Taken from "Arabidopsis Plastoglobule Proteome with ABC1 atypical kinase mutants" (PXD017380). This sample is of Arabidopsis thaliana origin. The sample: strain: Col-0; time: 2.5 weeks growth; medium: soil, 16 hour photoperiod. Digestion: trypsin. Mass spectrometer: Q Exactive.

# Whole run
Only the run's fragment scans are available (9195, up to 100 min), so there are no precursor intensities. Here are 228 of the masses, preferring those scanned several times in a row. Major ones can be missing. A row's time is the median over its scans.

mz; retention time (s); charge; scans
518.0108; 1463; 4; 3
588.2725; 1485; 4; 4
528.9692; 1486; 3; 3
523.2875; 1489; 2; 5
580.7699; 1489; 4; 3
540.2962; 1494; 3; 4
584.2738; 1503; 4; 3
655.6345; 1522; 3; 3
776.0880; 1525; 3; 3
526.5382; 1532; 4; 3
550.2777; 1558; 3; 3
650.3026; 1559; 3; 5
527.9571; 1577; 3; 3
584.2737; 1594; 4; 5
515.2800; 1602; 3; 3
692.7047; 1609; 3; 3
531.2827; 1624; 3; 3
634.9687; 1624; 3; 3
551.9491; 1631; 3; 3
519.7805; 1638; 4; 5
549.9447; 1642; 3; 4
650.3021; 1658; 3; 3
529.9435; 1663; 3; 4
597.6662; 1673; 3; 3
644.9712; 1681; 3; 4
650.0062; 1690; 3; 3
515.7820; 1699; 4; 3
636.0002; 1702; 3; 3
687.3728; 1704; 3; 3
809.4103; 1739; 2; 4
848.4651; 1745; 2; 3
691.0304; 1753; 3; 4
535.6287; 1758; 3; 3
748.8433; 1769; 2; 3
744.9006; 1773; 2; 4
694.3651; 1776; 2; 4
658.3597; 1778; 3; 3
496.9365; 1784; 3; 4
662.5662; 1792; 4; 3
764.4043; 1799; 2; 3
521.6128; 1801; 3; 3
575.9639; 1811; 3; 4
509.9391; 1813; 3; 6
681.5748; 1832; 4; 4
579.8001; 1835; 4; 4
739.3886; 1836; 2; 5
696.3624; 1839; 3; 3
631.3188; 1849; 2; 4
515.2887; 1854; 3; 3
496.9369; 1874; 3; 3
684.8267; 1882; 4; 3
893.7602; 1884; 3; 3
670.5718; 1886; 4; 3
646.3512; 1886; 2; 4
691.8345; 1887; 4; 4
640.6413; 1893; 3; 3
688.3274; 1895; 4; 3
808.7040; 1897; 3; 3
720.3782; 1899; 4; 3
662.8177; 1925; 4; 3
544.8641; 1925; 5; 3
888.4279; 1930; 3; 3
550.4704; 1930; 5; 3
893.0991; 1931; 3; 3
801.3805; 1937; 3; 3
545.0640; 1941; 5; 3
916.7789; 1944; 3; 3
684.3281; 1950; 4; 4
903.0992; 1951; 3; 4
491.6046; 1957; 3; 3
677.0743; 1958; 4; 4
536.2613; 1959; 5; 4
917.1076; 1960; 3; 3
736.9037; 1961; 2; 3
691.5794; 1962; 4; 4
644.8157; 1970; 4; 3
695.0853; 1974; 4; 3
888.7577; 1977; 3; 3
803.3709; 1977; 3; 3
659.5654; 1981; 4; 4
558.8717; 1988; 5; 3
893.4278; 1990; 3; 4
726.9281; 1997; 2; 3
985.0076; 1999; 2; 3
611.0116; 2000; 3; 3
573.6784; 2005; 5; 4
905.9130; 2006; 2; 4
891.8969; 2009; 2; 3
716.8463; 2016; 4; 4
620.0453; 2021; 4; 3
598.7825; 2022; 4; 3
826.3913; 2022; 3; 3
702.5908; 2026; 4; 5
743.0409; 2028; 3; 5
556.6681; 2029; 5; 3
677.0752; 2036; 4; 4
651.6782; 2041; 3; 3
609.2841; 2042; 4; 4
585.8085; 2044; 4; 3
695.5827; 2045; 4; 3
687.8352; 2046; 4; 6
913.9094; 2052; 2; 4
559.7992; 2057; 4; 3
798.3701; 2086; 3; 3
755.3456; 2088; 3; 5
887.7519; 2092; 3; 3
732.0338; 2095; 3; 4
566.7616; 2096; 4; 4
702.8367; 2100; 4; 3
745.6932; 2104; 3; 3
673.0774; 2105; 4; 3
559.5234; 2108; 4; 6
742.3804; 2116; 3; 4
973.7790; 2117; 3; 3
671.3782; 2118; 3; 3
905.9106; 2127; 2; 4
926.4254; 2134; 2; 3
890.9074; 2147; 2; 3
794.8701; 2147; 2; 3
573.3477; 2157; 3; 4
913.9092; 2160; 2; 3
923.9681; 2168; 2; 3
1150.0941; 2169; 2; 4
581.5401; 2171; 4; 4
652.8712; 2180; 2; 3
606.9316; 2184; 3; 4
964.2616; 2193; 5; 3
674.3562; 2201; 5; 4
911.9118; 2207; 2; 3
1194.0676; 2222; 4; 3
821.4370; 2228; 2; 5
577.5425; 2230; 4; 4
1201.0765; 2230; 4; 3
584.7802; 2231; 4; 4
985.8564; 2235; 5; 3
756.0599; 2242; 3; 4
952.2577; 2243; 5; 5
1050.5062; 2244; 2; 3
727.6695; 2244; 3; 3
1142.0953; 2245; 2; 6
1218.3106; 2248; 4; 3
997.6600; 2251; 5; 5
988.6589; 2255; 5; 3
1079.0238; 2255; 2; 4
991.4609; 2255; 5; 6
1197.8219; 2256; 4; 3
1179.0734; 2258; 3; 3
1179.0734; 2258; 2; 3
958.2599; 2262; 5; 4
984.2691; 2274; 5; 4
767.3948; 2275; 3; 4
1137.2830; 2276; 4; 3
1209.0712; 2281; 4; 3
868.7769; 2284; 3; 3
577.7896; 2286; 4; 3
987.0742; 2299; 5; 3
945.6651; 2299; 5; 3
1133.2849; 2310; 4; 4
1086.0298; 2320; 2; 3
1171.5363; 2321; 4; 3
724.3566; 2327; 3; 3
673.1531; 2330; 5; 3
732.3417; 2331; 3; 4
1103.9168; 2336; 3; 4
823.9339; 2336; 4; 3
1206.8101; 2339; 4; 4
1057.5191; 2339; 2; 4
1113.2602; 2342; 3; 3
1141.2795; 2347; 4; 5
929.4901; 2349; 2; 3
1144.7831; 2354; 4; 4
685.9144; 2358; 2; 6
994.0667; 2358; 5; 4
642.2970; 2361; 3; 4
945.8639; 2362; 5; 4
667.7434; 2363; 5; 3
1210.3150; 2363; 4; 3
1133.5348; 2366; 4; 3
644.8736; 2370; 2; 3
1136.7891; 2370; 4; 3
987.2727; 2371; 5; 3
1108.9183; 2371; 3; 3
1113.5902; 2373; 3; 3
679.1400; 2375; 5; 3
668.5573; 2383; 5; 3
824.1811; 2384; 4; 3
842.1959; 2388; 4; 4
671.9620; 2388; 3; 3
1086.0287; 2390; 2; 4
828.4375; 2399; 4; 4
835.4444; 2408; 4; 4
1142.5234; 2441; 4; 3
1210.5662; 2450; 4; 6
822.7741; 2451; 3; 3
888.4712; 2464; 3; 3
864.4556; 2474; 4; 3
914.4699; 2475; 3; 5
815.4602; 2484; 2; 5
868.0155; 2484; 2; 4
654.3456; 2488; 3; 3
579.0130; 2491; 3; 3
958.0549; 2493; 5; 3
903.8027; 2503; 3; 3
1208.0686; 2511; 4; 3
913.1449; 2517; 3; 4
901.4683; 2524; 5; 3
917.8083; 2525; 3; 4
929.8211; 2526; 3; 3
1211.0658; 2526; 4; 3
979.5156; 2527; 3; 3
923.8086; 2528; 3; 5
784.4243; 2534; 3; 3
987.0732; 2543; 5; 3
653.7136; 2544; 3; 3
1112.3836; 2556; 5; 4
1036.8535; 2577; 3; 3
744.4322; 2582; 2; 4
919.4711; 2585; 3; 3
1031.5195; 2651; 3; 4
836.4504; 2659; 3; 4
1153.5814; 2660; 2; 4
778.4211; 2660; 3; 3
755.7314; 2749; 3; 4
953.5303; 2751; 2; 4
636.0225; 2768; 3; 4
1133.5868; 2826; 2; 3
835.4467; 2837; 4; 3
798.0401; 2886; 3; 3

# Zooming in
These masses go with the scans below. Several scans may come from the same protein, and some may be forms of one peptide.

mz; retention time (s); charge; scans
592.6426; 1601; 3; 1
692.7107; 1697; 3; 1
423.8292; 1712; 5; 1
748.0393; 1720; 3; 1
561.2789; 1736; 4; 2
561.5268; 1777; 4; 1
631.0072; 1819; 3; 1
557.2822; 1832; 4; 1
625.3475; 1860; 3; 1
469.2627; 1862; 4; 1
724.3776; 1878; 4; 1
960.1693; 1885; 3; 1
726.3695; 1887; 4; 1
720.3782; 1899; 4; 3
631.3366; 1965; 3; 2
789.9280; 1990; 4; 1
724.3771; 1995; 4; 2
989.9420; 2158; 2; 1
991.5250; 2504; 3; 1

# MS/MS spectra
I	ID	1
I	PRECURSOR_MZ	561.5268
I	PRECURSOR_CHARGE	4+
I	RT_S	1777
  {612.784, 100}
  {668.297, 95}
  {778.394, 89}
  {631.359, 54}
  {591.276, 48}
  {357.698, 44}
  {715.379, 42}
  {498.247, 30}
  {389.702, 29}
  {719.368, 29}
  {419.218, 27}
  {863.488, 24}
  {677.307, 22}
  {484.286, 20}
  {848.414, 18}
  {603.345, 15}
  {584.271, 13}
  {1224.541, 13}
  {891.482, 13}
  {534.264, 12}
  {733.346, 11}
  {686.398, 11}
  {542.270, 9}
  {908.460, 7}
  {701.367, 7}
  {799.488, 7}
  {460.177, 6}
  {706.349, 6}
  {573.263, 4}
Proposed peptide: VIRDFM(+15.99)IQGGDFEKGN(+0.98)GTGGK, probability 95%
Source protein: Photosynthetic NDH subunit of lumenal location 5, chloroplastic (PNSL5, Q9ASS6)
Ions assigned:
389.702	b_6(2+)
419.218	y_5
484.286	b_4
498.247	y_10(2+)
573.263	y_7-H2O
584.271	y_12(2+)
591.276	y_7
612.784	y_13(2+)
631.359	b_5
668.297	y_14-NH3(2+)
701.367	y_8-H2O
719.368	y_8
733.346	y_15(2+)
778.394	b_6
848.414	y_9
863.488	a_7
891.482	b_7
1224.541	y_13

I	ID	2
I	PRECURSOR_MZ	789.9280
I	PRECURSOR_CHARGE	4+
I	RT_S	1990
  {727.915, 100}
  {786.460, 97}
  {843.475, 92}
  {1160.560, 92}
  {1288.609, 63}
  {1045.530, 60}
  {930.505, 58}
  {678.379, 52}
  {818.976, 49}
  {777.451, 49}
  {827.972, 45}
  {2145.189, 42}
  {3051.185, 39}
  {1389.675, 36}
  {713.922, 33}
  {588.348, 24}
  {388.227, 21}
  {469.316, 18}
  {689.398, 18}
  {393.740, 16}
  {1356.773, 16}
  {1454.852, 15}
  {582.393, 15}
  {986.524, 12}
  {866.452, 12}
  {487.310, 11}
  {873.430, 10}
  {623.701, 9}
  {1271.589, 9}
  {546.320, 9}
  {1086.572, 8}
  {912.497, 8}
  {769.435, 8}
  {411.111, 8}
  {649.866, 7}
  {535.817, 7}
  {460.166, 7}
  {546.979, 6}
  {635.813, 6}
Proposed peptide: KAVAVLKGTSDVEGVVTLTQDDSGPTTVNVR, probability 99%
Source protein: Superoxide dismutase [Cu-Zn] 2, chloroplastic (CSD2, O78310)
Ions assigned:
388.227	y_3
460.166	int(TQDD)
469.316	b_5
535.817	b_11(2+)
582.393	b_6
588.348	y_5
623.701	b_19(3+)
635.813	y_12-H2O(2+)
649.866	b_13(2+)
678.379	b_14(2+)
689.398	y_6
727.915	b_15(2+)
769.435	y_7-NH3
777.451	b_16(2+)
786.460	y_7
818.976	b_17-H2O(2+)
827.972	b_17(2+)
843.475	y_8
912.497	y_9-H2O
930.505	y_9
986.524	y_29(3+)
1045.530	y_10
1160.560	y_11
1271.589	y_12-NH3
1288.609	y_12
1389.675	y_13

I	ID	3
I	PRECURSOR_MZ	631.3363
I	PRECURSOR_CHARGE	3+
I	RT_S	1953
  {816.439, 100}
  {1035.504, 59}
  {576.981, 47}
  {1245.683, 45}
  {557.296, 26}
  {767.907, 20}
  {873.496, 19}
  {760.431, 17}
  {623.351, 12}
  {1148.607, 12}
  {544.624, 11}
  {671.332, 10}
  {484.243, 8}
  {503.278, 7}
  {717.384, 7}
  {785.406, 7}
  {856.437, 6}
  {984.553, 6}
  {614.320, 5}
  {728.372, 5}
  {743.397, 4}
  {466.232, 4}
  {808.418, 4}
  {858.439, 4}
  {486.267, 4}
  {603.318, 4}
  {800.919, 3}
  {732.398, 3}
Proposed peptide: YPPTTSPFQIEKDIQK, probability 90%
Source protein: Phospholipid hydroperoxide glutathione peroxidase 1, chloroplastic (GPX1, P52032) (or a close relative)
Ions assigned:
484.243	int(PPTTS)
486.267	int(PFQI)
503.278	y_4
544.624	y_14(3+)
623.351	y_10(2+)
717.384	y_12(2+)
743.397	y_6-NH3
760.431	y_6
767.907	y_13(2+)
816.439	y_14(2+)
856.437	y_15-NH3(2+)
873.496	y_7
984.553	y_8-NH3
1245.683	y_10

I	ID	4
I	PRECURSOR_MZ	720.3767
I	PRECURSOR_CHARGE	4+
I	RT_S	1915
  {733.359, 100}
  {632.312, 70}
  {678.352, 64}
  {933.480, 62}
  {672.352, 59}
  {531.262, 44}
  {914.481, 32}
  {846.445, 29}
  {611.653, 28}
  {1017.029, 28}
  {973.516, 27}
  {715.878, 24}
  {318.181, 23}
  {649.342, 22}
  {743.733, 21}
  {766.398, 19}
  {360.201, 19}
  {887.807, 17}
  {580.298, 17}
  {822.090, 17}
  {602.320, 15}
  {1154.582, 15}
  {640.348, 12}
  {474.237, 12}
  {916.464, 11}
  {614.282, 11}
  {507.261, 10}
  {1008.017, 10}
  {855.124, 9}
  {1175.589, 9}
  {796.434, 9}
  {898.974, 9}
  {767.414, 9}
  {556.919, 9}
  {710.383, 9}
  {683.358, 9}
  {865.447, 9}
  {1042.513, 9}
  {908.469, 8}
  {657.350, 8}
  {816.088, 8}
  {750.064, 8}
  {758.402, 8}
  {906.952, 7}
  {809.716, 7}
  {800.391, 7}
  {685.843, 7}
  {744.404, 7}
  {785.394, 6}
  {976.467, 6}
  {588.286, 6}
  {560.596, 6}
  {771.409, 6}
Proposed peptide: AFVVHELKDDLGKGGHELSLTTGNAGGR, probability 90%
Source protein: Superoxide dismutase [Cu-Zn] 2, chloroplastic (CSD2, O78310)
Ions assigned:
318.181	b_3
360.201	y_4
474.237	y_5
531.262	y_6
611.653	b_17(3+)
632.312	y_7
649.342	b_18(3+)
678.352	b_19(3+)
683.358	b_6
715.878	prec-H2O(4+)
733.359	y_8
796.434	b_7
846.445	y_9
908.469	b_17-NH3(2+)
916.464	y_10-NH3
933.480	y_10
973.516	b_18(2+)
1008.017	b_19-H2O(2+)
1017.029	b_19(2+)
1154.582	b_10
1175.589	y_12

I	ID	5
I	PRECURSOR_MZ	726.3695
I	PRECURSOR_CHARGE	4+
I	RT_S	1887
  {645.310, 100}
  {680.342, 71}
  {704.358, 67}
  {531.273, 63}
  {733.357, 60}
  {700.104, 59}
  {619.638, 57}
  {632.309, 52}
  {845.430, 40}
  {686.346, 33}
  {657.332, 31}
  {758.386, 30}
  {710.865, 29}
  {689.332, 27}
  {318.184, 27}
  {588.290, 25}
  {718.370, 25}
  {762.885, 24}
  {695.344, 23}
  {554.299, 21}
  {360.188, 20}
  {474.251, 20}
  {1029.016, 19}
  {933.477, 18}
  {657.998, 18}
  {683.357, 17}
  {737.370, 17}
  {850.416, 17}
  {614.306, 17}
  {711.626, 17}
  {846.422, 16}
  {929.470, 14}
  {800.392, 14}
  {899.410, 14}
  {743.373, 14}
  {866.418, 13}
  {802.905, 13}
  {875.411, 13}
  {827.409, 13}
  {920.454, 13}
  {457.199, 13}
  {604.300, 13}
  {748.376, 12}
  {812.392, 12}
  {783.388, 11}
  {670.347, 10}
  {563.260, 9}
Proposed peptide: AFVVHELKDDLGKGGHELSLTTGNAGGR with an aluminium ion in place of three protons (+23.958 Da) (unlocalised), probability 40%
Source protein: Superoxide dismutase [Cu-Zn] 2, chloroplastic (CSD2, O78310), if the peptide is right
Ions assigned:
318.184	b_3
474.251	y_5
531.273	y_6
554.299	b_5
614.306	y_7-H2O
619.638	b_17(3+)
632.309	y_7
657.332	b_18(3+)
683.357	b_6
686.346	b_19(3+)
733.357	y_8
758.386	b_14-H2O(2+)
920.454	y_19(2+)
933.477	y_10
1029.016	b_19(2+)

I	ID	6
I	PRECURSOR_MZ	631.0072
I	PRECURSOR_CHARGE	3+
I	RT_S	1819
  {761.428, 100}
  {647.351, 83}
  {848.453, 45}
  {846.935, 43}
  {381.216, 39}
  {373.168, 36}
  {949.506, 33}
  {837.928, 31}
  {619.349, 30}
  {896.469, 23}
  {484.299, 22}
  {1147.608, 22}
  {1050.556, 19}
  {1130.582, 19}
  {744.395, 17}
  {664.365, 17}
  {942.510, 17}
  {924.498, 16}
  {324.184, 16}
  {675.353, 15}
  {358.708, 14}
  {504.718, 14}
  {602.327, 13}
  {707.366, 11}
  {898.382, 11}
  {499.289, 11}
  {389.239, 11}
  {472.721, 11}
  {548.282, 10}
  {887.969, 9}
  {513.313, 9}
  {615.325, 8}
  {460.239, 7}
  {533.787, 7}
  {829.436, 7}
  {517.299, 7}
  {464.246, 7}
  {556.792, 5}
Proposed peptide: VVERYPPTTSPFQIEK, probability 99%
Source protein: Phospholipid hydroperoxide glutathione peroxidase 1, chloroplastic (GPX1, P52032) (or a close relative)
Ions assigned:
324.184	b_5(2+)
381.216	y_6(2+)
389.239	y_3
499.289	y_4-H2O
517.299	y_4
548.282	int(VERY)
556.792	b_10-H2O(2+)
647.351	b_5
664.365	y_5
744.395	b_6
761.428	y_6
837.928	y_14-H2O(2+)
846.935	y_14(2+)
848.453	y_7
887.969	y_15-NH3(2+)
896.469	y_15(2+)
924.498	b_8-H2O
942.510	b_8
949.506	y_8
1050.556	y_9
1130.582	b_10
1147.608	y_10

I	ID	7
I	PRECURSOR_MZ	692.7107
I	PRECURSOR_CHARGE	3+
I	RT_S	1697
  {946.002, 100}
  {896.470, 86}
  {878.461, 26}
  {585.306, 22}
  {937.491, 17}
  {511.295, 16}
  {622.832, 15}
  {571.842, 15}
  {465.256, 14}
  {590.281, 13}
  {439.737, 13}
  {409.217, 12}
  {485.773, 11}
Proposed peptide: GKVVERYPPTTSPFQIEK, probability 60%
Source protein: Phospholipid hydroperoxide glutathione peroxidase 1, chloroplastic (GPX1, P52032) (or a close relative), if the peptide is right
Ions assigned:
465.256	b_8(2+)
622.832	y_11(2+)
896.470	y_15(2+)
937.491	y_16-NH3(2+)
946.002	y_16(2+)

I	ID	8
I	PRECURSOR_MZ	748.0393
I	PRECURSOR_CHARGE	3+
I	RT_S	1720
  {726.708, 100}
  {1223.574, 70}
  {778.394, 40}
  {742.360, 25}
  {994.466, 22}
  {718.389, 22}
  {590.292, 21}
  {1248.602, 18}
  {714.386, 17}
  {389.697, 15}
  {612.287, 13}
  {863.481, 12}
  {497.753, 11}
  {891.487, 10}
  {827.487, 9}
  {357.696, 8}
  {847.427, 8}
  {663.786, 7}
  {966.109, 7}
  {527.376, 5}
Relative to scan 1, the neutral mass is about 0.98 Da lighter. Shared peaks include that scan's b_6, b_6(2+) and b_7. Shifted by that mass, divided by the ion's charge: that scan's y_7 to 590.292, y_8 to 718.389, y_9 to 847.427, y_10(2+) to 497.753, y_13 to 1223.574.
Proposed peptide: VIRDFM(+15.99)IQGGDFEKGNGTGGK, probability 90%
Source protein: Photosynthetic NDH subunit of lumenal location 5, chloroplastic (PNSL5, Q9ASS6)
Ions assigned:
389.697	b_6(2+)
497.753	y_10(2+)
590.292	y_7
612.287	y_13(2+)
718.389	y_8
726.708	prec-CH4SO(3+)
742.360	prec-NH3(3+)
778.394	b_6
847.427	y_9
863.481	a_7
891.487	b_7
1223.574	y_13
1248.602	b_11

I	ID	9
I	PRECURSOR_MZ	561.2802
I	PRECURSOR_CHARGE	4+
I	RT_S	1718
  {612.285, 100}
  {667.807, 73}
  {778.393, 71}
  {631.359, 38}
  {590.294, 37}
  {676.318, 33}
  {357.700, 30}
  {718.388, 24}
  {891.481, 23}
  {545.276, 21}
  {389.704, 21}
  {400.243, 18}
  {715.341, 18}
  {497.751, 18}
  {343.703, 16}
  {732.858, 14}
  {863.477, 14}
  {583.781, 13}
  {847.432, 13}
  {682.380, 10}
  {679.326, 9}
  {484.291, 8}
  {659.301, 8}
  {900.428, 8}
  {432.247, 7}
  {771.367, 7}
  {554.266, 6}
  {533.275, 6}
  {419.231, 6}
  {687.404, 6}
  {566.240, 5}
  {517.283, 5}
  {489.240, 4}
The same neutral mass as scan 8, at another charge and at about the same time. Recurring here: that scan's b_6, b_6(2+), b_7, y_7, y_8, y_9, y_10(2+) and y_13(2+).
Proposed peptide: VIRDFM(+15.99)IQGGDFEKGNGTGGK, probability 99%
Source protein: Photosynthetic NDH subunit of lumenal location 5, chloroplastic (PNSL5, Q9ASS6)
Ions assigned:
389.704	b_6(2+)
419.231	y_5
484.291	b_4
489.240	y_10-NH3(2+)
497.751	y_10(2+)
533.275	y_6
566.240	int(RDFM(+15.99))
583.781	y_12(2+)
590.294	y_7
612.285	y_13(2+)
631.359	b_5
667.807	y_14-NH3(2+)
676.318	y_14(2+)
718.388	y_8
732.858	y_15(2+)
778.393	b_6
847.432	y_9
891.481	b_7

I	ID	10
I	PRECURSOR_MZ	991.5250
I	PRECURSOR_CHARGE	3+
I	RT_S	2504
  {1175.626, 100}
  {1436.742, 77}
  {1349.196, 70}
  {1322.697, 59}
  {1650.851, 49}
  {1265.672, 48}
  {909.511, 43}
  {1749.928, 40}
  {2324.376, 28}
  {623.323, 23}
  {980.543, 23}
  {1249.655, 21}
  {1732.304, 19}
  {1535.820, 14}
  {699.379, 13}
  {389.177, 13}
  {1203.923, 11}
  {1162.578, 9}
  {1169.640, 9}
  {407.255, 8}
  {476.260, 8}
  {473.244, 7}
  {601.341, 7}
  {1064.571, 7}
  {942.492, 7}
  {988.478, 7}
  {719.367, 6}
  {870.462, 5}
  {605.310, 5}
Proposed peptide: FKAEFPIFDKVDVNGPSTAPIYEFLK, probability 90%
Source protein: Phospholipid hydroperoxide glutathione peroxidase 1, chloroplastic (GPX1, P52032)
Ions assigned:
473.244	int(PIFD)
476.260	b_4
601.341	int(PIFDK)
605.310	b_5-H2O
623.323	b_5
699.379	y_5
719.367	b_12(2+)
909.511	y_7
980.543	b_8
988.478	b_18-NH3(2+)
1064.571	y_9-NH3
1175.626	y_21(2+)
1265.672	y_11
1322.697	b_11
1349.196	y_24(2+)
1436.742	y_13
1535.820	y_14
1650.851	b_14
1749.928	y_16

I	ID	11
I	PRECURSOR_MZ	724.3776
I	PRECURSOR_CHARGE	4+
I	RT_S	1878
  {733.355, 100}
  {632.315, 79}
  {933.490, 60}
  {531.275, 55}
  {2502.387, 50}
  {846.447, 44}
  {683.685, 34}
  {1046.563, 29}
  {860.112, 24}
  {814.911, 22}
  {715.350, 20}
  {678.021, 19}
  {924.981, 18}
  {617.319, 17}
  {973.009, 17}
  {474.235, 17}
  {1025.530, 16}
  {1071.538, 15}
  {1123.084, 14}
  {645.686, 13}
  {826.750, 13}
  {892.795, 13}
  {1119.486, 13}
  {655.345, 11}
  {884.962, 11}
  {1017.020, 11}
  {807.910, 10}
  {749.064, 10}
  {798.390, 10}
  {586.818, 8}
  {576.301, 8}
Proposed peptide: AFVVHELKDDLGKGGH(+15.99)ELSLTTGNAGGR, probability 15%; alternatively AFVVH(+15.99)ELKDDLGKGGHELSLTTGNAGGR, probability 15%
The peaks do not settle the modification site.
Source protein: Superoxide dismutase [Cu-Zn] 2, chloroplastic (CSD2, O78310), if the peptide is right
Ions assigned for the leading candidate:
474.235	y_5
632.315	y_7
683.685	b_19(3+)
715.350	y_8-H2O
733.355	y_8
826.750	y_24(3+)
846.447	y_9
892.795	y_26(3+)
924.981	b_17(2+)
933.490	y_10
973.009	b_18-NH3(2+)
1046.563	y_11
1123.084	b_21-H2O(2+)

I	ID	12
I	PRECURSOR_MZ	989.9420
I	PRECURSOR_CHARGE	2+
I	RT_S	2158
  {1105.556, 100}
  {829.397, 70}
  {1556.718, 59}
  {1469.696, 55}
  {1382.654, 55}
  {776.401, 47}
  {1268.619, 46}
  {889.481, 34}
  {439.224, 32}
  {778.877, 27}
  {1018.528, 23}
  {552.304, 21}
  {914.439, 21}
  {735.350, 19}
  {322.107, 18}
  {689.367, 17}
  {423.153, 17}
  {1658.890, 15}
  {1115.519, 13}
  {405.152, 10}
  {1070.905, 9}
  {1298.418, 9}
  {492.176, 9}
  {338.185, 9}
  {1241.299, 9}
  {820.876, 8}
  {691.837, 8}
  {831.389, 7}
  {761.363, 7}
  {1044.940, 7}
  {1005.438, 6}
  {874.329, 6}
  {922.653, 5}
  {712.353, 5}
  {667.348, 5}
Proposed peptide: C(+47.98)GLTSSNYSELSHLYEK, probability 90%
Source protein: Phospholipid hydroperoxide glutathione peroxidase 1, chloroplastic (GPX1, P52032)
Ions assigned:
322.107	b_3
338.185	int(LSH)
423.153	b_4
439.224	y_3
492.176	b_5-H2O
552.304	y_4
689.367	y_5
691.837	y_11(2+)
735.350	y_12(2+)
776.401	y_6
778.877	y_13(2+)
820.876	y_14-NH3(2+)
829.397	y_14(2+)
874.329	b_8
889.481	y_7
914.439	y_16(2+)
1018.528	y_8
1105.556	y_9
1268.619	y_10
1382.654	y_11
1469.696	y_12
1556.718	y_13

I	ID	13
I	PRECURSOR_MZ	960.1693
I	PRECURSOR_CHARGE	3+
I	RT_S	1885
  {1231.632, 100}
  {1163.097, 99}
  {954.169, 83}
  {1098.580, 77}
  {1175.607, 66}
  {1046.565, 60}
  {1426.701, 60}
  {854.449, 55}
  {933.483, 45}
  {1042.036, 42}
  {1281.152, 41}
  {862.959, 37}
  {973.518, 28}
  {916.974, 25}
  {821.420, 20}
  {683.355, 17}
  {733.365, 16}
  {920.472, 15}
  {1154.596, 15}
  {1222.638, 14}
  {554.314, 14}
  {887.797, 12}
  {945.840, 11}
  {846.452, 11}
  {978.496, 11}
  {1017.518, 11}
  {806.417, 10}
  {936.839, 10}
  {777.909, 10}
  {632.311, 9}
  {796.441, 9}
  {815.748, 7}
Same neutral mass as scan 4, at another charge and at about the same time. Recurring here: scan 4's b_7, b_10, b_18(2+), y_7, y_8, y_9, y_10 and y_12.
Proposed peptide: AFVVHELKDDLGKGGHELSLTTGNAGGR, probability 99%
Source protein: Superoxide dismutase [Cu-Zn] 2, chloroplastic (CSD2, O78310)
Ions assigned:
554.314	b_5
632.311	y_7
683.355	b_6
733.365	y_8
777.909	y_16(2+)
796.441	b_7
806.417	y_17(2+)
846.452	y_9
854.449	y_18-NH3(2+)
862.959	y_18(2+)
916.974	b_17(2+)
920.472	y_19(2+)
933.483	y_10
954.169	prec-H2O(3+)
973.518	b_18(2+)
1042.036	y_21(2+)
1046.565	y_11
1098.580	y_22(2+)
1154.596	b_10
1163.097	y_23(2+)
1175.607	y_12
1222.638	y_24-H2O(2+)
1231.632	y_24(2+)
1281.152	y_25(2+)
1426.701	y_15

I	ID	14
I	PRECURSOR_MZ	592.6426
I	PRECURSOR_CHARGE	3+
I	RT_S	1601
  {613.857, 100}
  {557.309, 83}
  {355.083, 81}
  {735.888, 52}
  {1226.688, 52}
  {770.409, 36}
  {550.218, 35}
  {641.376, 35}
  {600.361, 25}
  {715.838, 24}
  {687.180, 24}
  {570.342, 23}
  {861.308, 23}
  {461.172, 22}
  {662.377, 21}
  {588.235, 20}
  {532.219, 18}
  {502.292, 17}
Proposed peptide: K(+14.02)KVVIADC(+57.02)GQLPM(+15.99)SEA, probability 15%; alternatively KK(+14.02)VVIADC(+57.02)GQLPM(+15.99)SEA, probability 15%; alternatively KKVVIAD(+14.02)C(+57.02)GQLPM(+15.99)SEA, probability 5%
The peaks do not settle the modification site.
Source protein: Photosynthetic NDH subunit of lumenal location 5, chloroplastic (PNSL5, Q9ASS6), if the peptide is right
Ions assigned for the leading candidate:
461.172	int(PM(+15.99)SE)
550.218	y_5
557.309	b_10(2+)
613.857	b_11(2+)
662.377	b_12(2+)
735.888	b_13(2+)
770.409	b_14-H2O(2+)
1226.688	b_11

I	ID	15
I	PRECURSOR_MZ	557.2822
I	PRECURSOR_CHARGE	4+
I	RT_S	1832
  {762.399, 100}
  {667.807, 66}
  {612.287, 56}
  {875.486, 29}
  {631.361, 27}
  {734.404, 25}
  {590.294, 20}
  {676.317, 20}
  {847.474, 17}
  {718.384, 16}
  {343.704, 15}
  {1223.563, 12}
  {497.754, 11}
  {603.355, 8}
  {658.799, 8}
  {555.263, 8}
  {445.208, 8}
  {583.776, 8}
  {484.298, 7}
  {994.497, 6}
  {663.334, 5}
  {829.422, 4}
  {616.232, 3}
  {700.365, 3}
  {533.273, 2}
Relative to scan 9, the neutral mass is about 15.99 Da lighter. The peaks in common include scan 9's b_5, y_6, y_7, y_8, y_10(2+), y_12(2+), y_13(2+) and y_14(2+). Shifted by that mass: that scan's b_6 to 762.399, b_7 to 875.486.
Proposed peptide: VIRDFMIQGGDFEKGNGTGGK, probability 99%
Source protein: Photosynthetic NDH subunit of lumenal location 5, chloroplastic (PNSL5, Q9ASS6)
Ions assigned:
497.754	y_10(2+)
533.273	y_6
555.263	y_11(2+)
583.776	y_12(2+)
590.294	y_7
612.287	y_13(2+)
631.361	b_5
667.807	y_14-NH3(2+)
676.317	y_14(2+)
700.365	y_8-H2O
718.384	y_8
734.404	a_6
762.399	b_6
829.422	y_9-H2O
875.486	b_7
994.497	y_10
1223.563	y_13

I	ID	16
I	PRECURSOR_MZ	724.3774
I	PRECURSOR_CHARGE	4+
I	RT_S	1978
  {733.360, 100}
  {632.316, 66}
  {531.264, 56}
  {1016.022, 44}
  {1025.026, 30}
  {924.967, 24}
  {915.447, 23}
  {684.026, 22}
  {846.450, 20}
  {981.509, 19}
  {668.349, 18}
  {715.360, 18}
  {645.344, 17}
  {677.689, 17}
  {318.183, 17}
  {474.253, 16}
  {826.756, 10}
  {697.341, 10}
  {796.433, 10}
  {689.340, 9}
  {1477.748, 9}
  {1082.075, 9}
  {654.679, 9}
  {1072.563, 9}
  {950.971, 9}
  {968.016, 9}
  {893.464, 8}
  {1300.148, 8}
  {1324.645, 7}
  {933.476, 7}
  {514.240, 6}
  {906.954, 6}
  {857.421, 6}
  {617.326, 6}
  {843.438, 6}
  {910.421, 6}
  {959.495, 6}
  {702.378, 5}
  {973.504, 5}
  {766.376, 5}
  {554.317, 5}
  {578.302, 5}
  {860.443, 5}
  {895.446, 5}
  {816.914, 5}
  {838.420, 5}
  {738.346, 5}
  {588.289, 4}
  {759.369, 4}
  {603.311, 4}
Proposed peptide: AFVVHELKDDLGKGGH(+15.99)ELSLTTGNAGGR, probability 35%
Source protein: Superoxide dismutase [Cu-Zn] 2, chloroplastic (CSD2, O78310), if the peptide is right
Ions assigned:
318.183	b_3
514.240	y_6-NH3
531.264	y_6
554.317	b_5
632.316	y_7
654.679	b_18(3+)
715.360	y_8-H2O
733.360	y_8
796.433	b_7
826.756	y_24(3+)
846.450	y_9
860.443	b_16(2+)
924.967	b_17(2+)
933.476	y_10
981.509	b_18(2+)
1016.022	b_19-H2O(2+)
1025.026	b_19(2+)
1072.563	b_20-H2O(2+)

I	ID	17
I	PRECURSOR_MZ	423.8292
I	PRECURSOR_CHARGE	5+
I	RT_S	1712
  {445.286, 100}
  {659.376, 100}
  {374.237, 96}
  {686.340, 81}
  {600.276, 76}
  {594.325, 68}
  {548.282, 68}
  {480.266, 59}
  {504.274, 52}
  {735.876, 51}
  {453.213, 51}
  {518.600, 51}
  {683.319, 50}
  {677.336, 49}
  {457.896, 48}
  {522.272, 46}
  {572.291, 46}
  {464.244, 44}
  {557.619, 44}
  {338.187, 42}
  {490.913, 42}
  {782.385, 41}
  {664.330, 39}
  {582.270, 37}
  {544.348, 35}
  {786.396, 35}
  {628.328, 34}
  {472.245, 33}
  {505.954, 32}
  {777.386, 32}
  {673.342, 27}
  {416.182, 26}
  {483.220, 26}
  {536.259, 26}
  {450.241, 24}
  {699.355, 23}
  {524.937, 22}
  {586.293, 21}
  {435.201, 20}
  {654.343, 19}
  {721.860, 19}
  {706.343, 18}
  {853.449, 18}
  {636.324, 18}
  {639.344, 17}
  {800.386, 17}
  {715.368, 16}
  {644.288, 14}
Proposed peptide: TVHDFTVKDIDGKDVALNK, probability 99%
Source protein: Phospholipid hydroperoxide glutathione peroxidase 1, chloroplastic (GPX1, P52032)
Ions assigned:
338.187	b_3
374.237	y_3
416.182	int(DGKD)
435.201	b_4-H2O
445.286	y_4
453.213	b_4
472.245	int(KDID)
480.266	y_9(2+)
505.954	y_14(3+)
522.272	b_9(2+)
544.348	y_5
557.619	b_15(3+)
582.270	b_5-H2O
594.325	y_11(2+)
600.276	b_5
636.324	b_11(2+)
659.376	y_6
683.319	b_6-H2O
777.386	b_14-H2O(2+)
782.385	b_7-H2O
786.396	b_14(2+)
800.386	b_7

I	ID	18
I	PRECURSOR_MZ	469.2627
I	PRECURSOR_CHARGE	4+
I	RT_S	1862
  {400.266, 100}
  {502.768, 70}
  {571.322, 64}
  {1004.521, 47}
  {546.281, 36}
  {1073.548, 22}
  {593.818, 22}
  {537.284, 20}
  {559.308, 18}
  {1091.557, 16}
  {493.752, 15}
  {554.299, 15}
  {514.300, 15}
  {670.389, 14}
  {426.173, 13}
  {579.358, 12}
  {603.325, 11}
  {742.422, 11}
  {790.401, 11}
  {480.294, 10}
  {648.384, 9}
Proposed peptide: ITHKVYFDISVGNPVGK, probability 99%
Source protein: Photosynthetic NDH subunit of lumenal location 5, chloroplastic (PNSL5, Q9ASS6)
Ions assigned:
480.294	b_4
502.768	b_8(2+)
514.300	y_5
554.299	y_6-NH3
559.308	b_9(2+)
571.322	y_6
579.358	b_5
593.818	b_10-H2O(2+)
670.389	y_7
742.422	b_6
1004.521	b_8

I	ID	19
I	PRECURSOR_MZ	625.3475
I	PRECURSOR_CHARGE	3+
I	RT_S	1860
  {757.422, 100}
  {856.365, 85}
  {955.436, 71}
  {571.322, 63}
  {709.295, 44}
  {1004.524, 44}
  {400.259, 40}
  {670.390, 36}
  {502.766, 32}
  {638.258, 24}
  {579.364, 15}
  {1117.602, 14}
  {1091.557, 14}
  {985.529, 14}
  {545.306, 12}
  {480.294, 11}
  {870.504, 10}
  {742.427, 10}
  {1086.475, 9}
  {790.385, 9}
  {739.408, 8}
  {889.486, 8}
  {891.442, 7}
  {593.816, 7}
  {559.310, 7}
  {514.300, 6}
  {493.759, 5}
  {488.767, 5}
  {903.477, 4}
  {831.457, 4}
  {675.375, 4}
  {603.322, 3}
Same neutral mass as scan 18, in a different charge state and at about the same time. Recurring here: scan 18's b_5, b_6, b_8, b_8(2+), b_9(2+), y_5, y_6 and y_7.
Proposed peptide: ITHKVYFDISVGNPVGK, probability 99%
Source protein: Photosynthetic NDH subunit of lumenal location 5, chloroplastic (PNSL5, Q9ASS6)
Ions assigned:
400.259	y_4
480.294	b_4
493.759	b_8-H2O(2+)
502.766	b_8(2+)
514.300	y_5
559.310	b_9(2+)
571.322	y_6
579.364	b_5
593.816	b_10-H2O(2+)
670.390	y_7
739.408	y_8-H2O
742.427	b_6
757.422	y_8
870.504	y_9
889.486	b_7
985.529	y_10
1004.524	b_8
1117.602	b_9

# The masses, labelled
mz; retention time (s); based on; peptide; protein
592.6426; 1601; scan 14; K(+14.02)KVVIADC(+57.02)GQLPM(+15.99)SEA (only a guess); PNSL5, if the peptide is right
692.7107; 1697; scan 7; GKVVERYPPTTSPFQIEK (uncertain); GPX1 (or a close relative), if the peptide is right
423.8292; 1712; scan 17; TVHDFTVKDIDGKDVALNK; GPX1
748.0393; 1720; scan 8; VIRDFM(+15.99)IQGGDFEKGNGTGGK; PNSL5
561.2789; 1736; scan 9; VIRDFM(+15.99)IQGGDFEKGNGTGGK; PNSL5
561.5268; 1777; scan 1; VIRDFM(+15.99)IQGGDFEKGN(+0.98)GTGGK; PNSL5
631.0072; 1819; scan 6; VVERYPPTTSPFQIEK; GPX1 (or a close relative)
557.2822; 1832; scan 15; VIRDFMIQGGDFEKGNGTGGK; PNSL5
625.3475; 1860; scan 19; ITHKVYFDISVGNPVGK; PNSL5
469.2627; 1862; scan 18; ITHKVYFDISVGNPVGK; PNSL5
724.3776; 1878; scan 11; AFVVHELKDDLGKGGH(+15.99)ELSLTTGNAGGR (only a guess); CSD2, if the peptide is right
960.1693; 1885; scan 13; AFVVHELKDDLGKGGHELSLTTGNAGGR; CSD2
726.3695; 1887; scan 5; AFVVHELKDDLGKGGHELSLTTGNAGGR with an aluminium ion in place of three protons (+23.958 Da) (unlocalised) (only a guess); CSD2, if the peptide is right
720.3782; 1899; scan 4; AFVVHELKDDLGKGGHELSLTTGNAGGR; CSD2
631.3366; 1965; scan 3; YPPTTSPFQIEKDIQK; GPX1 (or a close relative)
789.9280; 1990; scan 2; KAVAVLKGTSDVEGVVTLTQDDSGPTTVNVR; CSD2
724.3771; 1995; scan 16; AFVVHELKDDLGKGGH(+15.99)ELSLTTGNAGGR (only a guess); CSD2, if the peptide is right
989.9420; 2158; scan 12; C(+47.98)GLTSSNYSELSHLYEK; GPX1
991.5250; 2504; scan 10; FKAEFPIFDKVDVNGPSTAPIYEFLK; GPX1

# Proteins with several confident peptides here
- Scans 1, 8, 9, 15, 18 and 19: 2 peptides of Photosynthetic NDH subunit of lumenal location 5, chloroplastic (PNSL5, Q9ASS6). These scans cover residues 88-104 and 145-165 of its 259 residues. Scan 14 may belong here too.
- Scans 2, 4 and 13: 2 peptides of Superoxide dismutase [Cu-Zn] 2, chloroplastic (CSD2, O78310). These scans cover residues 66-96 and 178-205 of its 216 residues. Scans 5, 11 and 16 may belong here too.
- Scans 3, 6, 10, 12 and 17: 5 peptides of Phospholipid hydroperoxide glutathione peroxidase 1, chloroplastic (GPX1, P52032). These scans cover residues 78-96, 111-127, 162-187 and 213-232 of its 236 residues. 2 of the peptides could also come from a close relative. Scan 7 may belong here too.